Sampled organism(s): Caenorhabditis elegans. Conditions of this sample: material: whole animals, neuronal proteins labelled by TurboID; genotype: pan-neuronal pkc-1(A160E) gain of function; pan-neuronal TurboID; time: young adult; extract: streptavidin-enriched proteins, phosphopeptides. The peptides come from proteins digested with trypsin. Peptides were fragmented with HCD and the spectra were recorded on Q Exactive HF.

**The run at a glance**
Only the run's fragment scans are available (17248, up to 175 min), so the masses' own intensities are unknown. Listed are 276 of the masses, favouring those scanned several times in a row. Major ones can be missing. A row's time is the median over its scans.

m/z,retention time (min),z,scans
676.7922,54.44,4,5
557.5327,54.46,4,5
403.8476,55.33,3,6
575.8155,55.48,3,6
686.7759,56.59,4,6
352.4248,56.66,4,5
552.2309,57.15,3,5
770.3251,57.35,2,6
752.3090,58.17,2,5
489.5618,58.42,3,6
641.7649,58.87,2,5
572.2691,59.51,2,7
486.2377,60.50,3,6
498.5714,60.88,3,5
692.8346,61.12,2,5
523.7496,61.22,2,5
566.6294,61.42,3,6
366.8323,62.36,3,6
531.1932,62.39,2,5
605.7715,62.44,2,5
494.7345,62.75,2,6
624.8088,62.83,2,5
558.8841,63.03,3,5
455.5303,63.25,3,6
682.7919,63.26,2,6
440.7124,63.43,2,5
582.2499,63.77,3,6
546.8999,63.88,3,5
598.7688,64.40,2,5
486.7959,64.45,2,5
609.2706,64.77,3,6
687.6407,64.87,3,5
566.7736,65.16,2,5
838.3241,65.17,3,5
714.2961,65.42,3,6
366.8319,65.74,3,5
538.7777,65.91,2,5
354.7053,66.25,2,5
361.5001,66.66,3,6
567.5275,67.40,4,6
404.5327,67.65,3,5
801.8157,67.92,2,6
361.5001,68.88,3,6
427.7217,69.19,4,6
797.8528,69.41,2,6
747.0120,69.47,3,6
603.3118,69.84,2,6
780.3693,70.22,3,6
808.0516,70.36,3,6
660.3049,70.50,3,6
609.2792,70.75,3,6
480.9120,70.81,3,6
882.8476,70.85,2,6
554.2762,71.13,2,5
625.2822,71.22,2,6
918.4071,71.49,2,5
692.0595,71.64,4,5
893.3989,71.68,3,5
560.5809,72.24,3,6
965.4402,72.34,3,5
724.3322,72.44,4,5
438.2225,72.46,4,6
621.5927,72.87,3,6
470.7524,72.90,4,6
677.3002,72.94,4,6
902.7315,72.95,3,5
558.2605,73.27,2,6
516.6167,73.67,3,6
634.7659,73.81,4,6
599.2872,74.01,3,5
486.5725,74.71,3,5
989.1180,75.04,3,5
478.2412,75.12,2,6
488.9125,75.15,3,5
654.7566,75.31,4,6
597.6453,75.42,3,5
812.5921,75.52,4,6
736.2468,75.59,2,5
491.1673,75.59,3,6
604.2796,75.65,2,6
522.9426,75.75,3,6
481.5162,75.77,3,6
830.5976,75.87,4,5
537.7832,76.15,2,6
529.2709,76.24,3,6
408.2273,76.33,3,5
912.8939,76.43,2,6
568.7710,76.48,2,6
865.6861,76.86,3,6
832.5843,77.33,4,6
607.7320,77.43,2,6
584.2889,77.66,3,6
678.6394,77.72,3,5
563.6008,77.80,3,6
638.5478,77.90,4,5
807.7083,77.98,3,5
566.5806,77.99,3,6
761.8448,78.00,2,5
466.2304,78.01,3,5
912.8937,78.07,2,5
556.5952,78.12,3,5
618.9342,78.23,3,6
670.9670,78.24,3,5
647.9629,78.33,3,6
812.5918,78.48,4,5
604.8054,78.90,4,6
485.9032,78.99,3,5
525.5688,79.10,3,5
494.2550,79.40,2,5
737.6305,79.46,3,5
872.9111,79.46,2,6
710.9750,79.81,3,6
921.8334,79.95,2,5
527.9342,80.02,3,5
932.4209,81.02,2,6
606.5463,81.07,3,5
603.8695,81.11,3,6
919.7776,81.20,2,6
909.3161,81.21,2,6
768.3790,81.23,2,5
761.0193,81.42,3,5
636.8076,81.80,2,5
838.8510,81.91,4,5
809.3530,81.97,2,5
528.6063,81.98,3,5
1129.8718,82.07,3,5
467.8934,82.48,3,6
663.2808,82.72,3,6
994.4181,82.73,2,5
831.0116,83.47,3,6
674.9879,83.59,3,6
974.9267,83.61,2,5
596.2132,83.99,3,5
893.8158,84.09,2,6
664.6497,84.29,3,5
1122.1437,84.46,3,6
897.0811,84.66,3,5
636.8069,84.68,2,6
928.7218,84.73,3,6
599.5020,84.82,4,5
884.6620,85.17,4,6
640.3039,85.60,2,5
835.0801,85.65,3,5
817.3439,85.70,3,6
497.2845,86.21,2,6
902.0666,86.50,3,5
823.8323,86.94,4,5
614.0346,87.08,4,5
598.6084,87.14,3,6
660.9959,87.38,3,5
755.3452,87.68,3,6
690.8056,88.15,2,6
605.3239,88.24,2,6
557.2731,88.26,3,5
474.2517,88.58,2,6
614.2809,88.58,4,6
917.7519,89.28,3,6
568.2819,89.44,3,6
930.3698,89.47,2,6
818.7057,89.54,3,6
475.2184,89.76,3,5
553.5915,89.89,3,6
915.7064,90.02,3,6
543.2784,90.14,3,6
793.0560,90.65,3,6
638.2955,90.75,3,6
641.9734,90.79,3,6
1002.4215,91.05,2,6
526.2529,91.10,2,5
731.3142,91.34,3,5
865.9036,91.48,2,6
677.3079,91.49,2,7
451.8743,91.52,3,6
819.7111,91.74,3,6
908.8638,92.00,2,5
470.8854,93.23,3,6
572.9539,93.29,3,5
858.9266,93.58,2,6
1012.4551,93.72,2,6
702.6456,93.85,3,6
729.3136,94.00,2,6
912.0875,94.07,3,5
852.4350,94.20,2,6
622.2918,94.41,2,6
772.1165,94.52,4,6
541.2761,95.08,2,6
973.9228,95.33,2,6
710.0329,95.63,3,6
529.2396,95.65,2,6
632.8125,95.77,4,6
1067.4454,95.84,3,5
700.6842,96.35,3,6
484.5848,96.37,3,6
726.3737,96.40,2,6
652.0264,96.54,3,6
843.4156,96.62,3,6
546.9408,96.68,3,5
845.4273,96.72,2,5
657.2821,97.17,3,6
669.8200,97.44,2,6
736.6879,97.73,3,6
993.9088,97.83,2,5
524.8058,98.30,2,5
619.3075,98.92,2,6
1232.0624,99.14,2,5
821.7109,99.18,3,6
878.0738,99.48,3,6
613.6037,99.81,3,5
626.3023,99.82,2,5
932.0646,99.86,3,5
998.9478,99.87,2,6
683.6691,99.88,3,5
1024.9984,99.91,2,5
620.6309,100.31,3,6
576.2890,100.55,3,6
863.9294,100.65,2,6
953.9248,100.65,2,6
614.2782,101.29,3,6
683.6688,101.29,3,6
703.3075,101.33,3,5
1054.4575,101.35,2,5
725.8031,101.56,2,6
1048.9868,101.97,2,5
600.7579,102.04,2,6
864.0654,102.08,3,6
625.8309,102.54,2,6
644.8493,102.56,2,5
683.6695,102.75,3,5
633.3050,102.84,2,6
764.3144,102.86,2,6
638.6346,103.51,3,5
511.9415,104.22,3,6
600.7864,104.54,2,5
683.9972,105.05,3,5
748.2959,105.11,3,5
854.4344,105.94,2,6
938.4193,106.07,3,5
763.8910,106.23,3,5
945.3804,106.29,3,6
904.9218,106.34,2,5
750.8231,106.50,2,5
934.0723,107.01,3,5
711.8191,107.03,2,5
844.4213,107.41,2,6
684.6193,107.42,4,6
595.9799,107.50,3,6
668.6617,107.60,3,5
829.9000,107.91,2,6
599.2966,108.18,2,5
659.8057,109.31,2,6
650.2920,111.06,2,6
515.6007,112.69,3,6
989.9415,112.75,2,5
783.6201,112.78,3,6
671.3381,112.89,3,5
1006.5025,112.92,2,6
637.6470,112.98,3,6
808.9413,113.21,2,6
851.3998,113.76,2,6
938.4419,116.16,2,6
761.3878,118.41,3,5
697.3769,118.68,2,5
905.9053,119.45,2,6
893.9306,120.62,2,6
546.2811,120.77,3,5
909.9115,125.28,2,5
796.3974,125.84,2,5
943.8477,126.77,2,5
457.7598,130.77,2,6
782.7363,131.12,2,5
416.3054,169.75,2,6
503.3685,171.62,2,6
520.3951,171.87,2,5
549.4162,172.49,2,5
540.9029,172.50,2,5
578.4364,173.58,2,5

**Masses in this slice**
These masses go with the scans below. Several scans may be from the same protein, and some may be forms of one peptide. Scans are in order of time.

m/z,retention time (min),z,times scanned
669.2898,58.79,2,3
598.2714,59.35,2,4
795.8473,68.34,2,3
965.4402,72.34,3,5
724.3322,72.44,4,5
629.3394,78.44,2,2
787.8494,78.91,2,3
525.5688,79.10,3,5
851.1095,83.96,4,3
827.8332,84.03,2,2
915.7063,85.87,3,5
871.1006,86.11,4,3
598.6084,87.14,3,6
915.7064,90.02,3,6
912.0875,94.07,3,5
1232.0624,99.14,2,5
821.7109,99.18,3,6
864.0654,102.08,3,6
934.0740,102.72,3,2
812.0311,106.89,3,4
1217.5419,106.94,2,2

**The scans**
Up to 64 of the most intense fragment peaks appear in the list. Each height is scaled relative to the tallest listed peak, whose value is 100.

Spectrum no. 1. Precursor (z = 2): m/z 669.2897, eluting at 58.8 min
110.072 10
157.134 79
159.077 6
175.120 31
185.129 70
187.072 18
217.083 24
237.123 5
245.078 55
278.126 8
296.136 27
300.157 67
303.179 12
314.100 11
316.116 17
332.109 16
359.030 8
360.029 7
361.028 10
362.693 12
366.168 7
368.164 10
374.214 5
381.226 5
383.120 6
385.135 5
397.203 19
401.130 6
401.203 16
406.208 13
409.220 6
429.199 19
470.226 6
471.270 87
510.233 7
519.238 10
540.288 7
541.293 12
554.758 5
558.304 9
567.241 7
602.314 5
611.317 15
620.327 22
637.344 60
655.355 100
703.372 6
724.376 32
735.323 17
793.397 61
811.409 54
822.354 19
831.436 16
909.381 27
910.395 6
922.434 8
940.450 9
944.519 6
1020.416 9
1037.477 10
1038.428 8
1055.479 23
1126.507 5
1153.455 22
What each peak is: 175.120 y1; 303.179 y2; 374.214 y3; 471.270 y4; 735.323 y6; 368.164 y6^2+; 822.354 y7; 909.381 y8; 1038.428 y9; 1153.455 y10; 185.129 b2; 300.157 b3; 429.199 b4; 540.288 y5-H3PO4; 637.344 y6-H3PO4; 724.376 y7-H3PO4; 362.693 y7-H3PO4^2+; 811.409 y8-H3PO4; 406.208 y8-H3PO4^2+; 940.450 y9-H3PO4; 1020.416 y9-H2O; 1055.479 y10-H3PO4; 1126.507 y11-H3PO4; 157.134 a2; 401.203 a4; 159.077 int AD-CO; 187.072 int AD; 217.083 int ES; 245.078 int DE; 314.100 int DES-H2O; 316.116 int ADE; 332.109 int DES
Peptide call: LADESSPS(+79.97)PAQR
Match confidence: 80%
Other candidates: LADESS(+79.97)PSPAQR 15%
The peaks do not settle the modification site.
From: AO13 ankyrin (unc-44, Q17343)

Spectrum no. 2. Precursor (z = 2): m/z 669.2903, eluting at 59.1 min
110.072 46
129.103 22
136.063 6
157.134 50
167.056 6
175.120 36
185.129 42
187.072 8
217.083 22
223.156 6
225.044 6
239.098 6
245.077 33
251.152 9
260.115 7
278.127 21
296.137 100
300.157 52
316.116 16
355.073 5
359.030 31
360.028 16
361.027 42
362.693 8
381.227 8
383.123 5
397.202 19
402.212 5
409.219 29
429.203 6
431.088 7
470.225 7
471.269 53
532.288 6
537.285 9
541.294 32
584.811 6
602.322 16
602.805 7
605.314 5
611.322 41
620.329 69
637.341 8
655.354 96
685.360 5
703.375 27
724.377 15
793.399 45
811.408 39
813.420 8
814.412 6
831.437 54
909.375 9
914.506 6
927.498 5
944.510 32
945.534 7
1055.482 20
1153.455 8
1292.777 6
What each peak is: 175.120 y1; 471.269 y4; 655.354 y6; 1153.455 y10; 185.129 b2; 300.157 b3; 429.203 b4; 637.341 y6-H2O; 724.377 y7-H3PO4; 362.693 y7-H3PO4^2+; 811.408 y8-H3PO4; 1055.482 y10-H3PO4; 157.134 a2; 316.116 int ADE
Peptide call: LADESS(+79.97)PSPAQR
Match confidence: 98%
Other candidates: none
From: AO13 ankyrin (unc-44, Q17343)

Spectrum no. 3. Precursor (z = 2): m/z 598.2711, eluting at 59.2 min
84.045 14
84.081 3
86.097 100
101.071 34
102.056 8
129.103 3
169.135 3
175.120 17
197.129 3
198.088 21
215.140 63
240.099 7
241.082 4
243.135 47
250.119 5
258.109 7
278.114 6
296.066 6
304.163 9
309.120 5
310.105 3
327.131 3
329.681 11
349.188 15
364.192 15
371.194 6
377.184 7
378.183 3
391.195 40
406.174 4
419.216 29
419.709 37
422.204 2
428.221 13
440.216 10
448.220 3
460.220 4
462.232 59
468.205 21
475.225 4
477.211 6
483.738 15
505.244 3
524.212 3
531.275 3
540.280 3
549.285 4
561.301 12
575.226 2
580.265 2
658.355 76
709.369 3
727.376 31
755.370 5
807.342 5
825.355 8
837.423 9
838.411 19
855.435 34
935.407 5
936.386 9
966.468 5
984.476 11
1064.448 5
What each peak is: 175.120 y1; 304.163 y2; 391.195 y3; 462.232 y4; 561.301 y5; 658.355 y6; 329.681 y6^2+; 825.355 y7; 477.211 y8^2+; 243.135 b2; 371.194 b3; 727.376 y7-H3PO4; 807.342 y7-H2O; 364.192 y7-H3PO4^2+; 855.435 y8-H3PO4; 935.407 y8-H2O; 936.386 y8-NH3; 428.221 y8-H3PO4^2+; 468.205 y8-H2O^2+; 984.476 y9-H3PO4; 1064.448 y9-H2O; 440.216 b4-H3PO4; 215.140 a2; 549.285 prec-H3PO4^2+; 169.135 int PV-CO; 197.129 int PV; 240.099 int EQ-H2O; 258.109 int EQ; 296.066 int QS(+79.97); 84.045 immonium E-H2O; 86.097 immonium L/I; 101.071 immonium Q; 102.056 immonium E
Peptide call: IEQS(+79.97)PVASER
Match confidence: 99%
Other candidates: none
From: AO13 ankyrin (unc-44, Q17343)

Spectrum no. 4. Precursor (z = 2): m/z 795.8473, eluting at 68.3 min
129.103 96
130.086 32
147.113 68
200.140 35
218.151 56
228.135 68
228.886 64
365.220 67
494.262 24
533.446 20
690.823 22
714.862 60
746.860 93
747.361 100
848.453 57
What each peak is: 147.113 y1; 218.151 y2; 365.220 y3; 494.262 y4; 848.453 y7; 228.135 b2; 129.103 y1-H2O; 130.086 y1-NH3; 200.140 a2; 746.860 prec-H3PO4^2+; 747.361 prec-H3PO4^2+ M+1
Peptide call: INSGGM(+15.99)S(+79.97)PEKEFAK
Match confidence: 80%
Other candidates: INS(+79.97)GGM(+15.99)SPEKEFAK 10%
The peaks do not settle the modification site.
From: AO13 ankyrin (unc-44, Q17343)

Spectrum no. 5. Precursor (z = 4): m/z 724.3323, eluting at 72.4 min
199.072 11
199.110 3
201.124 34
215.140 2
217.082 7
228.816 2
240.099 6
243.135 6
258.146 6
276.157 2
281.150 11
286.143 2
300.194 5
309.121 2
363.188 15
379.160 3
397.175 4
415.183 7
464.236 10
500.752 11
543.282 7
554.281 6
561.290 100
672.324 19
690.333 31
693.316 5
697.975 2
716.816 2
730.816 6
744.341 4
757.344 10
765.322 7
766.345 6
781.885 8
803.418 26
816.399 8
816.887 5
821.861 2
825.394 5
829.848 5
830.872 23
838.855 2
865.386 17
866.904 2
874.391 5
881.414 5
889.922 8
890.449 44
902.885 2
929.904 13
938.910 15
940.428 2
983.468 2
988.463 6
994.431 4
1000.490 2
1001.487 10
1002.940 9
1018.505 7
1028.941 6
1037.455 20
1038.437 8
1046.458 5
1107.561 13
What each peak is: 276.157 y2; 363.188 y3; 464.236 y4; 561.290 y5; 281.150 y5^2+; 690.333 y6; 803.418 y7; 890.449 y8; 1018.505 y9; 201.124 b2; 300.194 b3; 766.345 b13^2+; 830.872 b14^2+; 874.391 b15^2+; 938.910 b16^2+; 1002.940 b17^2+; 1046.458 b18^2+; 697.975 b18^3+; 258.146 y2-H2O; 543.282 y5-H2O; 672.324 y6-H2O; 1000.490 y9-H2O; 1001.487 y9-NH3; 500.752 y9-H2O^2+; 1107.561 b10-H3PO4; 554.281 b10-H3PO4^2+; 693.316 b12-H2O^2+; 757.344 b13-H2O^2+; 781.885 b14-H3PO4^2+; 821.861 b14-H2O^2+; 825.394 b15-H3PO4^2+; 865.386 b15-H2O^2+; 889.922 b16-H3PO4^2+; 929.904 b16-H2O^2+; 994.431 b17-NH3^2+; 1037.455 b18-H2O^2+; 199.072 int ES-H2O; 199.110 int PT; 215.140 int LE-CO; 217.082 int ES; 243.135 int LE; 286.143 int PTS; 415.183 int EPTS
Peptide call: SIVSTEHRQS(+79.97)PTQESEQSLEPTSEK
Match confidence: 70%
Other candidates: SIVS(+79.97)TEHRQSPTQESEQSLEPTSEK 15%; SIVST(+79.97)EHRQSPTQESEQSLEPTSEK 10%
The peaks do not settle the modification site.
From: AO13 ankyrin (unc-44, Q17343)

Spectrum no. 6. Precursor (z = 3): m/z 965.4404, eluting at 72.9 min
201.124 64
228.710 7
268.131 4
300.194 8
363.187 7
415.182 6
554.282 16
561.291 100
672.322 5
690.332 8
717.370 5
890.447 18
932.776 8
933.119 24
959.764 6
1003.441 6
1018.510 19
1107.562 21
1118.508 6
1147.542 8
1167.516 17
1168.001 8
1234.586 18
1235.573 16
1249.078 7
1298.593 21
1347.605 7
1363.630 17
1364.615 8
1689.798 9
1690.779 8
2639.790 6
What each peak is: 363.187 y3; 561.291 y5; 690.332 y6; 890.447 y8; 1018.510 y9; 1234.586 y11; 1363.630 y12; 1689.798 y15; 1347.605 y23^2+; 201.124 b2; 300.194 b3; 1167.516 b20^2+; 672.322 y6-H2O; 1249.078 y22-H3PO4^2+; 1107.562 b10-H3PO4; 554.282 b10-H3PO4^2+; 717.370 b13-H3PO4^2+; 959.764 prec-NH3^3+; 415.182 int EPTS
Peptide call: SIVSTEHRQS(+79.97)PTQESEQSLEPTSEK
Match confidence: 50%
Other candidates: SIVST(+79.97)EHRQSPTQESEQSLEPTSEK 20%; SIVS(+79.97)TEHRQSPTQESEQSLEPTSEK 20%
The peaks do not settle the modification site.
From: AO13 ankyrin (unc-44, Q17343)

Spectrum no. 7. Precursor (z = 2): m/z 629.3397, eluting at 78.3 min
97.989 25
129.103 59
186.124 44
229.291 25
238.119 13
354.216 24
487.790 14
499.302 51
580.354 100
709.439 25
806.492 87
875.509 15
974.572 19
What each peak is: 499.302 y4; 709.439 y6; 806.492 y7; 186.124 b2; 875.509 y8-H3PO4; 974.572 y9-H3PO4; 487.790 y9-H3PO4^2+; 354.216 b4-H3PO4; 580.354 prec-H3PO4^2+
Peptide call: GKVS(+79.97)PPIPQVR
Match confidence: 99%
Other candidates: none
From: AO13 ankyrin (unc-44, Q17343)

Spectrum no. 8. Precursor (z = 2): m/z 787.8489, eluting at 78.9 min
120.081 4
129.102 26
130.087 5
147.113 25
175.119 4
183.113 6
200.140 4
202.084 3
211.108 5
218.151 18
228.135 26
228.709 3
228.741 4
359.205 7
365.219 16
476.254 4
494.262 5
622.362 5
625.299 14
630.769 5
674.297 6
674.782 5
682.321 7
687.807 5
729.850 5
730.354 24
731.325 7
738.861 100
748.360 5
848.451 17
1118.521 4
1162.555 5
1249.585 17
What each peak is: 147.113 y1; 218.151 y2; 365.219 y3; 494.262 y4; 622.362 y5; 848.451 y7; 630.769 y11^2+; 228.135 b2; 129.102 y1-H2O; 130.087 y1-NH3; 476.254 y4-H2O; 1162.555 y11-H3PO4; 1249.585 y12-H3PO4; 625.299 y12-H3PO4^2+; 682.321 y13-H3PO4^2+; 211.108 b2-NH3; 200.140 a2; 738.861 prec-H3PO4^2+; 202.084 int NS; 120.081 immonium F
Peptide call: INSGGMS(+79.97)PEKEFAK
Match confidence: 98%
Other candidates: none
From: AO13 ankyrin (unc-44, Q17343)

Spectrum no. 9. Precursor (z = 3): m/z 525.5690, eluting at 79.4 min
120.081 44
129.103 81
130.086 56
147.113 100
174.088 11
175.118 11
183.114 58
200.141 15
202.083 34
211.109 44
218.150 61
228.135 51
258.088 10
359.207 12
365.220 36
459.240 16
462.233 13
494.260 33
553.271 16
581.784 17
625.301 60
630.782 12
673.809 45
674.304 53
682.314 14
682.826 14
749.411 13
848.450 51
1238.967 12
The same neutral mass as scan 8, at another charge and at about the same time. Recurring here: scan 8's b2, y1, y2, y3, y4, y7 and y11^2+.
What each peak is: 147.113 y1; 218.150 y2; 365.220 y3; 183.114 y3^2+; 494.260 y4; 848.450 y7; 630.782 y11^2+; 228.135 b2; 129.103 y1-H2O; 130.086 y1-NH3; 459.240 y8-H3PO4^2+; 553.271 y10-H3PO4^2+; 581.784 y11-H3PO4^2+; 625.301 y12-H3PO4^2+; 682.314 y13-H3PO4^2+; 211.109 b2-NH3; 200.141 a2; 174.088 int NS-CO; 202.083 int NS; 120.081 immonium F
Peptide call: INSGGMS(+79.97)PEKEFAK
Match confidence: 99%
Other candidates: none
From: AO13 ankyrin (unc-44, Q17343)

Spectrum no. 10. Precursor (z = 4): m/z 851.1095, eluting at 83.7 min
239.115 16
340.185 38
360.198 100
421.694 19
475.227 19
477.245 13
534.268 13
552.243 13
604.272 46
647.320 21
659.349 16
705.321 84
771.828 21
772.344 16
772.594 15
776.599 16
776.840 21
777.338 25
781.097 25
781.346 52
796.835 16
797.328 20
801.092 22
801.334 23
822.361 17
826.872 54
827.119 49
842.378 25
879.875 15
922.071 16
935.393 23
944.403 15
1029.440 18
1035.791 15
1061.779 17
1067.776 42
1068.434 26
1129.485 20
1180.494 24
What each peak is: 360.198 y3; 475.227 y4; 604.272 y5; 705.321 y6; 842.378 y7; 421.694 y7^2+; 771.828 y13^2+; 879.875 y15^2+; 781.097 y27^4+; 1129.485 b10; 822.361 b14^2+; 1180.494 b20^2+; 935.393 y16-NH3^2+; 659.349 b6-H3PO4; 239.115 int HT; 340.185 int IPE; 477.245 int PEIH; 781.346 y27^4+ M+1
Peptide call: S(+79.97)IPEIHTSPSEEQQSEHFESAEHTEDQGR
Match confidence: 40%
Other candidates: SIPEIHTS(+79.97)PSEEQQSEHFESAEHTEDQGR 40%; SIPEIHT(+79.97)SPSEEQQSEHFESAEHTEDQGR 5%; none of these 15%
The peaks do not settle the modification site.
From: AO13 ankyrin (unc-44, Q17343)

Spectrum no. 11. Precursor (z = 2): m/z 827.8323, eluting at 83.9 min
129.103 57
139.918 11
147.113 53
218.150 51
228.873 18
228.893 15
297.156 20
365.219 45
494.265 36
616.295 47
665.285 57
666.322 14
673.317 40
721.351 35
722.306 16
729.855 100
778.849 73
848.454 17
Relative to scan 9, this peptide measures about 79.96 Da heavier. The peaks in common include that scan's y1, y2, y3, y4 and y7.
What each peak is: 147.113 y1; 218.150 y2; 365.219 y3; 494.265 y4; 848.454 y7; 129.103 y1-H2O; 665.285 y12-H3PO4^2+; 722.306 y13-H3PO4^2+; 297.156 b3-H3PO4; 778.849 prec-H3PO4^2+
Peptide call: INS(+79.97)GGMS(+79.97)PEKEFAK
Match confidence: 99%
Other candidates: none
From: AO13 ankyrin (unc-44, Q17343)

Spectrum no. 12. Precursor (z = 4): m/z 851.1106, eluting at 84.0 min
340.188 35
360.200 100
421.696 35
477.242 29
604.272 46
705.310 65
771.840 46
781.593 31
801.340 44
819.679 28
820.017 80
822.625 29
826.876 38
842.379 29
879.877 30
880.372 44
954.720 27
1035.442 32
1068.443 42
What each peak is: 360.200 y3; 604.272 y5; 705.310 y6; 842.379 y7; 421.696 y7^2+; 771.840 y13^2+; 879.877 y15^2+; 819.679 y21^3+; 954.720 y24^3+; 1035.442 y26^3+; 340.188 int IPE; 820.017 y21^3+ M+1; 880.372 y15^2+ M+1
Peptide call: SIPEIHTS(+79.97)PSEEQQSEHFESAEHTEDQGR
Match confidence: 55%
Other candidates: S(+79.97)IPEIHTSPSEEQQSEHFESAEHTEDQGR 20%; SIPEIHTSPS(+79.97)EEQQSEHFESAEHTEDQGR 5%; SIPEIHT(+79.97)SPSEEQQSEHFESAEHTEDQGR 5%
The peaks do not settle the modification site.
From: AO13 ankyrin (unc-44, Q17343)

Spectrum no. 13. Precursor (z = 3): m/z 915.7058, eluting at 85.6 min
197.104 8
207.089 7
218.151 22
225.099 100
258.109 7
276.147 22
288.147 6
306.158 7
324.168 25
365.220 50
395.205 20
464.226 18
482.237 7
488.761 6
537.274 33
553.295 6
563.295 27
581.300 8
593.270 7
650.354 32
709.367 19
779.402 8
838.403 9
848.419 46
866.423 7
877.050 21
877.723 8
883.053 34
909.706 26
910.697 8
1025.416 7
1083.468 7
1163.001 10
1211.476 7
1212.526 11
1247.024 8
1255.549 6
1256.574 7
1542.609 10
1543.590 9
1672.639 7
What each peak is: 218.151 y2; 365.220 y3; 537.274 y5; 650.354 y6; 779.402 y7; 1211.476 y21^2+; 225.099 b2; 324.168 b3; 395.205 b4; 482.237 b5; 581.300 b6; 709.367 b7; 838.403 b8; 848.419 y8-H3PO4; 488.761 y9-H3PO4^2+; 593.270 y10-H2O^2+; 1083.468 y19-H3PO4^2+; 1255.549 y23-H3PO4^2+; 207.089 b2-H2O; 306.158 b3-H2O; 464.226 b5-H2O; 563.295 b6-H2O; 197.104 a2; 883.053 prec-H3PO4^3+; 909.706 prec-H2O^3+; 258.109 int QE
Peptide call: HSVASVQEEDDDDDEKS(+79.97)ELGDFAK
Match confidence: 99%
Other candidates: none
From: AO13 ankyrin (unc-44, Q17343)

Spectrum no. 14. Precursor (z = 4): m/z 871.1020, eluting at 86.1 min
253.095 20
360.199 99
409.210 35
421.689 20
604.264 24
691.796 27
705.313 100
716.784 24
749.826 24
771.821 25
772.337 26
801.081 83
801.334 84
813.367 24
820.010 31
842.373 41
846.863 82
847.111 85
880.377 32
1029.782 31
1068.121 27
What each peak is: 360.199 y3; 604.264 y5; 705.313 y6; 842.373 y7; 421.689 y7^2+; 771.821 y13^2+; 801.081 y27^4+; 409.210 b4-H3PO4; 253.095 a2; 801.334 y27^4+ M+1
Peptide call: S(+79.97)IPEIHTS(+79.97)PSEEQQSEHFESAEHTEDQGR
Match confidence: 15%
Other candidates: SIPEIHTS(+79.97)PSEEQQS(+79.97)EHFESAEHTEDQGR 10%; SIPEIHTS(+79.97)PSEEQQSEHFES(+79.97)AEHTEDQGR 5%; SIPEIHTS(+79.97)PS(+79.97)EEQQSEHFESAEHTEDQGR 5%; none of these 65%
The peaks do not settle the modification site.
From: AO13 ankyrin (unc-44, Q17343), if the peptide is right

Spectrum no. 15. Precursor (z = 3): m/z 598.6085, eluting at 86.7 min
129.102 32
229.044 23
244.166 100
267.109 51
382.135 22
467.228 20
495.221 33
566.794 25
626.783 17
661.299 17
What each peak is: 244.166 y2; 267.109 b2; 382.135 b3; 495.221 b4; 129.102 y1-H2O; 661.299 b6-H3PO4; 626.783 b11-H3PO4^2+; 467.228 a4
Peptide call: HEDIPS(+79.97)PHLEDVTPK
Match confidence: 85%
Other candidates: none of these 15%
From: AO13 ankyrin (unc-44, Q17343)

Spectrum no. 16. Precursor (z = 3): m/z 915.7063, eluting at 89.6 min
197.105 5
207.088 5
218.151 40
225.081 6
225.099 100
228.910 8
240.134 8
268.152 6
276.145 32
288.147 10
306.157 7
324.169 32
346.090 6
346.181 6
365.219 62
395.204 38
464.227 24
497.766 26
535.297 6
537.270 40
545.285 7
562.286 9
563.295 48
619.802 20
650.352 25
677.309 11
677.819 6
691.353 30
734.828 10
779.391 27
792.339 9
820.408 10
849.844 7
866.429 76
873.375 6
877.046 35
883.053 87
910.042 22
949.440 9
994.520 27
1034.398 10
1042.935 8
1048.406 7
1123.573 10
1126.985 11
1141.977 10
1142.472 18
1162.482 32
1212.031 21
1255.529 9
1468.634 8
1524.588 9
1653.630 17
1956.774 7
Same precursor as scan 13, but 4 min later. A modification may sit on another residue here, which would move the fragments between the two sites. Shared peaks include that scan's b2, b3, b4, y2, y3, y5, y6 and y7.
What each peak is: 218.151 y2; 365.219 y3; 537.270 y5; 650.352 y6; 779.391 y7; 866.429 y8; 994.520 y9; 497.766 y9^2+; 1123.573 y10; 562.286 y10^2+; 619.802 y11^2+; 677.309 y12^2+; 1468.634 y13; 734.828 y13^2+; 792.339 y14^2+; 849.844 y15^2+; 1956.774 y17; 1042.935 y18^2+; 225.099 b2; 324.169 b3; 395.204 b4; 1034.398 y18-NH3^2+; 1126.985 y20-H3PO4^2+; 1162.482 y21-H3PO4^2+; 1212.031 y22-H3PO4^2+; 1255.529 y23-H3PO4^2+; 207.088 b2-H2O; 306.157 b3-H2O; 464.227 b5-H3PO4; 563.295 b6-H3PO4; 691.353 b7-H3PO4; 346.181 b7-H3PO4^2+; 820.408 b8-H3PO4; 949.440 b9-H3PO4; 1524.588 b14-H3PO4; 1653.630 b15-H3PO4; 1141.977 b21-H3PO4^2+; 197.105 a2; 883.053 prec-H3PO4^3+; 910.042 prec-NH3^3+; 346.090 int DDD; 1142.472 b21-H3PO4^2+ M+1
Peptide call: HSVAS(+79.97)VQEEDDDDDEKSELGDFAK
Match confidence: 99%
Other candidates: none
From: AO13 ankyrin (unc-44, Q17343)

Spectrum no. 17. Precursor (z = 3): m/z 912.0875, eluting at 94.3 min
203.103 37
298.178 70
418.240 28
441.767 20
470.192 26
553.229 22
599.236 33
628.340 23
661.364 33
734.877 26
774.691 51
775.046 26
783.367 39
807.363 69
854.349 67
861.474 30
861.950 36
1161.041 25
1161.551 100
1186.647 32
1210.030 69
What each peak is: 418.240 y3; 661.364 y6; 861.474 y8; 1186.647 y11; 783.367 y14^2+; 1210.030 y23^2+; 203.103 b2; 628.340 y12-H3PO4^2+; 861.950 y17-H3PO4^2+; 1161.041 y23-H3PO4^2+; 298.178 b3-H2O; 470.192 int PGEGE; 599.236 int PGEGEE
Peptide call: TTLPGEGEEPSAPDS(+79.97)PVESLGSVKDR
Match confidence: 90%
Other candidates: none
From: AO13 ankyrin (unc-44, Q17343)

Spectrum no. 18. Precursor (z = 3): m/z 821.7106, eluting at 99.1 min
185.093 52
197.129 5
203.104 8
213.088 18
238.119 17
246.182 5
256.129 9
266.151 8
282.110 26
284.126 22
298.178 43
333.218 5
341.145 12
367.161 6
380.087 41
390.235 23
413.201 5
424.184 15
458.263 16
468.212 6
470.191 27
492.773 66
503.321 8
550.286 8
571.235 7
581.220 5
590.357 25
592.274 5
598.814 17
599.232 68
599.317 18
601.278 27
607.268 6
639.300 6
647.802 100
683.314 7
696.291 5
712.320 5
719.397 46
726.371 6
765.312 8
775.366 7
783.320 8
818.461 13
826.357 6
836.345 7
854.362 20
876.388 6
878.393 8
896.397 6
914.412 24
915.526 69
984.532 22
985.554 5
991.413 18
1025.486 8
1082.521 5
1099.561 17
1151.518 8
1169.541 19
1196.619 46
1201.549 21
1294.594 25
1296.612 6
Against scan 17, the neutral mass is about 271.13 Da lighter. Shared peaks include that scan's b2. Shifted by that mass, divided by the ion's charge: that scan's y6 to 390.235 (y4 here), y8 to 590.357 (y6 here), y11 to 915.526 (y9 here), y14^2+ to 647.802 (y12^2+ here).
What each peak is: 246.182 y2; 333.218 y3; 390.235 y4; 503.321 y5; 590.357 y6; 719.397 y7; 818.461 y8; 915.526 y9; 458.263 y9^2+; 1082.521 y10; 1294.594 y12; 647.802 y12^2+; 683.314 y13^2+; 775.366 y15^2+; 203.104 b2; 914.412 b9; 1169.541 b12; 984.532 y10-H3PO4; 492.773 y10-H3PO4^2+; 1099.561 y11-H3PO4; 550.286 y11-H3PO4^2+; 1196.619 y12-H3PO4; 598.814 y12-H3PO4^2+; 726.371 y15-H3PO4^2+; 1025.486 y21-H3PO4^2+; 185.093 b2-H2O; 298.178 b3-H2O; 896.397 b9-H2O; 1151.518 b12-H2O; 197.129 int PV; 213.088 int PD; 238.119 int PSA-H2O; 256.129 int PSA; 284.126 int PGE; 341.145 int PGEG; 380.087 int PDS(+79.97); 468.212 int PSAPD; 470.191 int PGEGE; 599.232 int PGEGEE; 599.317 y12-H3PO4^2+ M+1
Peptide call: TTLPGEGEEPSAPDS(+79.97)PVESLGSVK
Match confidence: 99%
Other candidates: none
From: AO13 ankyrin (unc-44, Q17343)

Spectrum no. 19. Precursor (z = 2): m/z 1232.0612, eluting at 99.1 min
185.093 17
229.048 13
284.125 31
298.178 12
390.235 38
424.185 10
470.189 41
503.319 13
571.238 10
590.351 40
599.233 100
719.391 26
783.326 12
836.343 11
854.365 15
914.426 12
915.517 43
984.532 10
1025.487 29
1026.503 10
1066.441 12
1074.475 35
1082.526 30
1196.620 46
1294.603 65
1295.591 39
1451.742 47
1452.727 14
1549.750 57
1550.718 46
The same neutral mass as scan 18, at another charge and at about the same time. Shared peaks include scan 18's b9, y4, y5, y6, y7, y9, y10 and y12.
What each peak is: 390.235 y4; 503.319 y5; 590.351 y6; 719.391 y7; 915.517 y9; 1082.526 y10; 1294.603 y12; 1074.475 y21^2+; 914.426 b9; 984.532 y10-H3PO4; 1196.620 y12-H3PO4; 1451.742 y15-H3PO4; 1025.487 y21-H3PO4^2+; 185.093 b2-H2O; 298.178 b3-H2O; 284.125 int PGE; 470.189 int PGEGE; 599.233 int PGEGEE
Peptide call: TTLPGEGEEPSAPDS(+79.97)PVESLGSVK
Match confidence: 90%
Other candidates: none
From: AO13 ankyrin (unc-44, Q17343)

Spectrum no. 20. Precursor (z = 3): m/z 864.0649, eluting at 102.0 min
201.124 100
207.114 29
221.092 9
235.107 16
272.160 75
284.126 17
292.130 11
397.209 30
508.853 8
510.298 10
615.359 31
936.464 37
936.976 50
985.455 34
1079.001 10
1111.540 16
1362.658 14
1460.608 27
What each peak is: 615.359 y5; 1460.608 y12; 985.455 y17^2+; 201.124 b2; 272.160 b3; 936.464 y17-H3PO4^2+; 207.114 int AY-CO; 221.092 int YG; 235.107 int AY; 284.126 int GEP; 292.130 int AYG; 397.209 int PDAL
Peptide call: SIAYGEPDALINYSQADS(+79.97)PSQKR
Match confidence: 50%
Other candidates: SIAYGEPDALINYS(+79.97)QADSPSQKR 5%; none of these 45%
The peaks do not settle the modification site.
From: AO13 ankyrin (unc-44, Q17343), if the peptide is right

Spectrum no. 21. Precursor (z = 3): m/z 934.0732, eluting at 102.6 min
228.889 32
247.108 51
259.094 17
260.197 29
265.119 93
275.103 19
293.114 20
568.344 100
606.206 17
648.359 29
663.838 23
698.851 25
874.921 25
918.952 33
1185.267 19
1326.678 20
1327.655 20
What each peak is: 260.197 y2; 648.359 y6; 1326.678 y12; 663.838 y12^2+; 293.114 b2; 918.952 y17-H3PO4^2+; 275.103 b2-H2O; 606.206 b5-H2O; 265.119 a2; 259.094 int EE
Peptide call: EYSDEELAQELS(+79.97)PSEEHVSTAEIK
Match confidence: 60%
Other candidates: none of these 40%
From: AO13 ankyrin (unc-44, Q17343), if the peptide is right

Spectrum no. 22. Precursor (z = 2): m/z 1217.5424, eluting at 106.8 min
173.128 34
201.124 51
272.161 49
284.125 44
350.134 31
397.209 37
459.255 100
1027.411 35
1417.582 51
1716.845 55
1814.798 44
What each peak is: 459.255 y4; 1027.411 y9; 201.124 b2; 272.161 b3; 173.128 a2; 284.125 int GEP; 350.134 int YGE; 397.209 int PDAL
Peptide call: SIAYGEPDALINYSQADS(+79.97)PSQK
Match confidence: 55%
Other candidates: none of these 45%
From: AO13 ankyrin (unc-44, Q17343), if the peptide is right

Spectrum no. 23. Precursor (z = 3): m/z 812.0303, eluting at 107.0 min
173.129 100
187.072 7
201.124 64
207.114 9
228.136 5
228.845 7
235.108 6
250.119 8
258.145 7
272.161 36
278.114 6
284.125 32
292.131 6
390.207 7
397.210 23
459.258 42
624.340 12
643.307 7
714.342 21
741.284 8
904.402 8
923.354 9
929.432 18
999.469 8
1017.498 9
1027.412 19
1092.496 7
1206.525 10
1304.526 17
What each peak is: 459.258 y4; 741.284 y6; 1027.412 y9; 1304.526 y11; 201.124 b2; 272.161 b3; 904.402 b9; 1017.498 b10; 258.145 y2-NH3; 643.307 y6-H3PO4; 714.342 y7-H3PO4; 923.354 y8-NH3; 929.432 y9-H3PO4; 1092.496 y10-H3PO4; 173.129 a2; 187.072 int GE; 207.114 int AY-CO; 228.136 int IN; 235.108 int AY; 250.119 int NY-CO; 278.114 int NY; 284.125 int GEP; 292.131 int AYG; 397.210 int PDAL; 624.340 int PDALIN
Peptide call: SIAYGEPDALINYSQADS(+79.97)PSQK
Match confidence: 90%
Other candidates: none
From: AO13 ankyrin (unc-44, Q17343)

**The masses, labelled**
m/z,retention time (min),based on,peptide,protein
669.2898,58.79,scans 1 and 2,LADESS(+79.97)PSPAQR,unc-44
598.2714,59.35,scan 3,IEQS(+79.97)PVASER,unc-44
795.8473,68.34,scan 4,INSGGM(+15.99)S(+79.97)PEKEFAK (site uncertain),unc-44
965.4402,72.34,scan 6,SIVSTEHRQS(+79.97)PTQESEQSLEPTSEK (site uncertain),unc-44
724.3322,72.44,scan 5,SIVSTEHRQS(+79.97)PTQESEQSLEPTSEK (site uncertain),unc-44
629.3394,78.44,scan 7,GKVS(+79.97)PPIPQVR,unc-44
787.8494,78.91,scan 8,INSGGMS(+79.97)PEKEFAK,unc-44
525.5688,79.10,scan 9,INSGGMS(+79.97)PEKEFAK,unc-44
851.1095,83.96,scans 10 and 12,SIPEIHTS(+79.97)PSEEQQSEHFESAEHTEDQGR (site uncertain),unc-44
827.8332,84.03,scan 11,INS(+79.97)GGMS(+79.97)PEKEFAK,unc-44
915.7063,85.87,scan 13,HSVASVQEEDDDDDEKS(+79.97)ELGDFAK,unc-44
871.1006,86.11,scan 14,S(+79.97)IPEIHTS(+79.97)PSEEQQSEHFESAEHTEDQGR (only a guess),"unc-44, if the peptide is right"
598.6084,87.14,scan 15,HEDIPS(+79.97)PHLEDVTPK,unc-44
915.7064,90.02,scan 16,HSVAS(+79.97)VQEEDDDDDEKSELGDFAK,unc-44
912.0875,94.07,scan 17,TTLPGEGEEPSAPDS(+79.97)PVESLGSVKDR,unc-44
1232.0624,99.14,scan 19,TTLPGEGEEPSAPDS(+79.97)PVESLGSVK,unc-44
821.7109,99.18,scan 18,TTLPGEGEEPSAPDS(+79.97)PVESLGSVK,unc-44
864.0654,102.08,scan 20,SIAYGEPDALINYSQADS(+79.97)PSQKR (uncertain),"unc-44, if the peptide is right"
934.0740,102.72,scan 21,EYSDEELAQELS(+79.97)PSEEHVSTAEIK (uncertain),"unc-44, if the peptide is right"
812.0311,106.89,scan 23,SIAYGEPDALINYSQADS(+79.97)PSQK,unc-44
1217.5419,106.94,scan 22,SIAYGEPDALINYSQADS(+79.97)PSQK (uncertain),"unc-44, if the peptide is right"

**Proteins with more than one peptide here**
- Scans 1, 2, 3, 4, 5, 6, 7, 8, 9, 10, 11, 12, 13, 15, 16, 17, 18, 19 and 23: 11 peptides of AO13 ankyrin (unc-44, Q17343). These scans cover residues 900-913, 1579-1600, 1732-1743, 1859-1884, 1944-1972, 2101-2111, 2204-2227, 2286-2300 and 2457-2491 of its 6994 residues. Scans 14, 20, 21 and 22 may belong here too.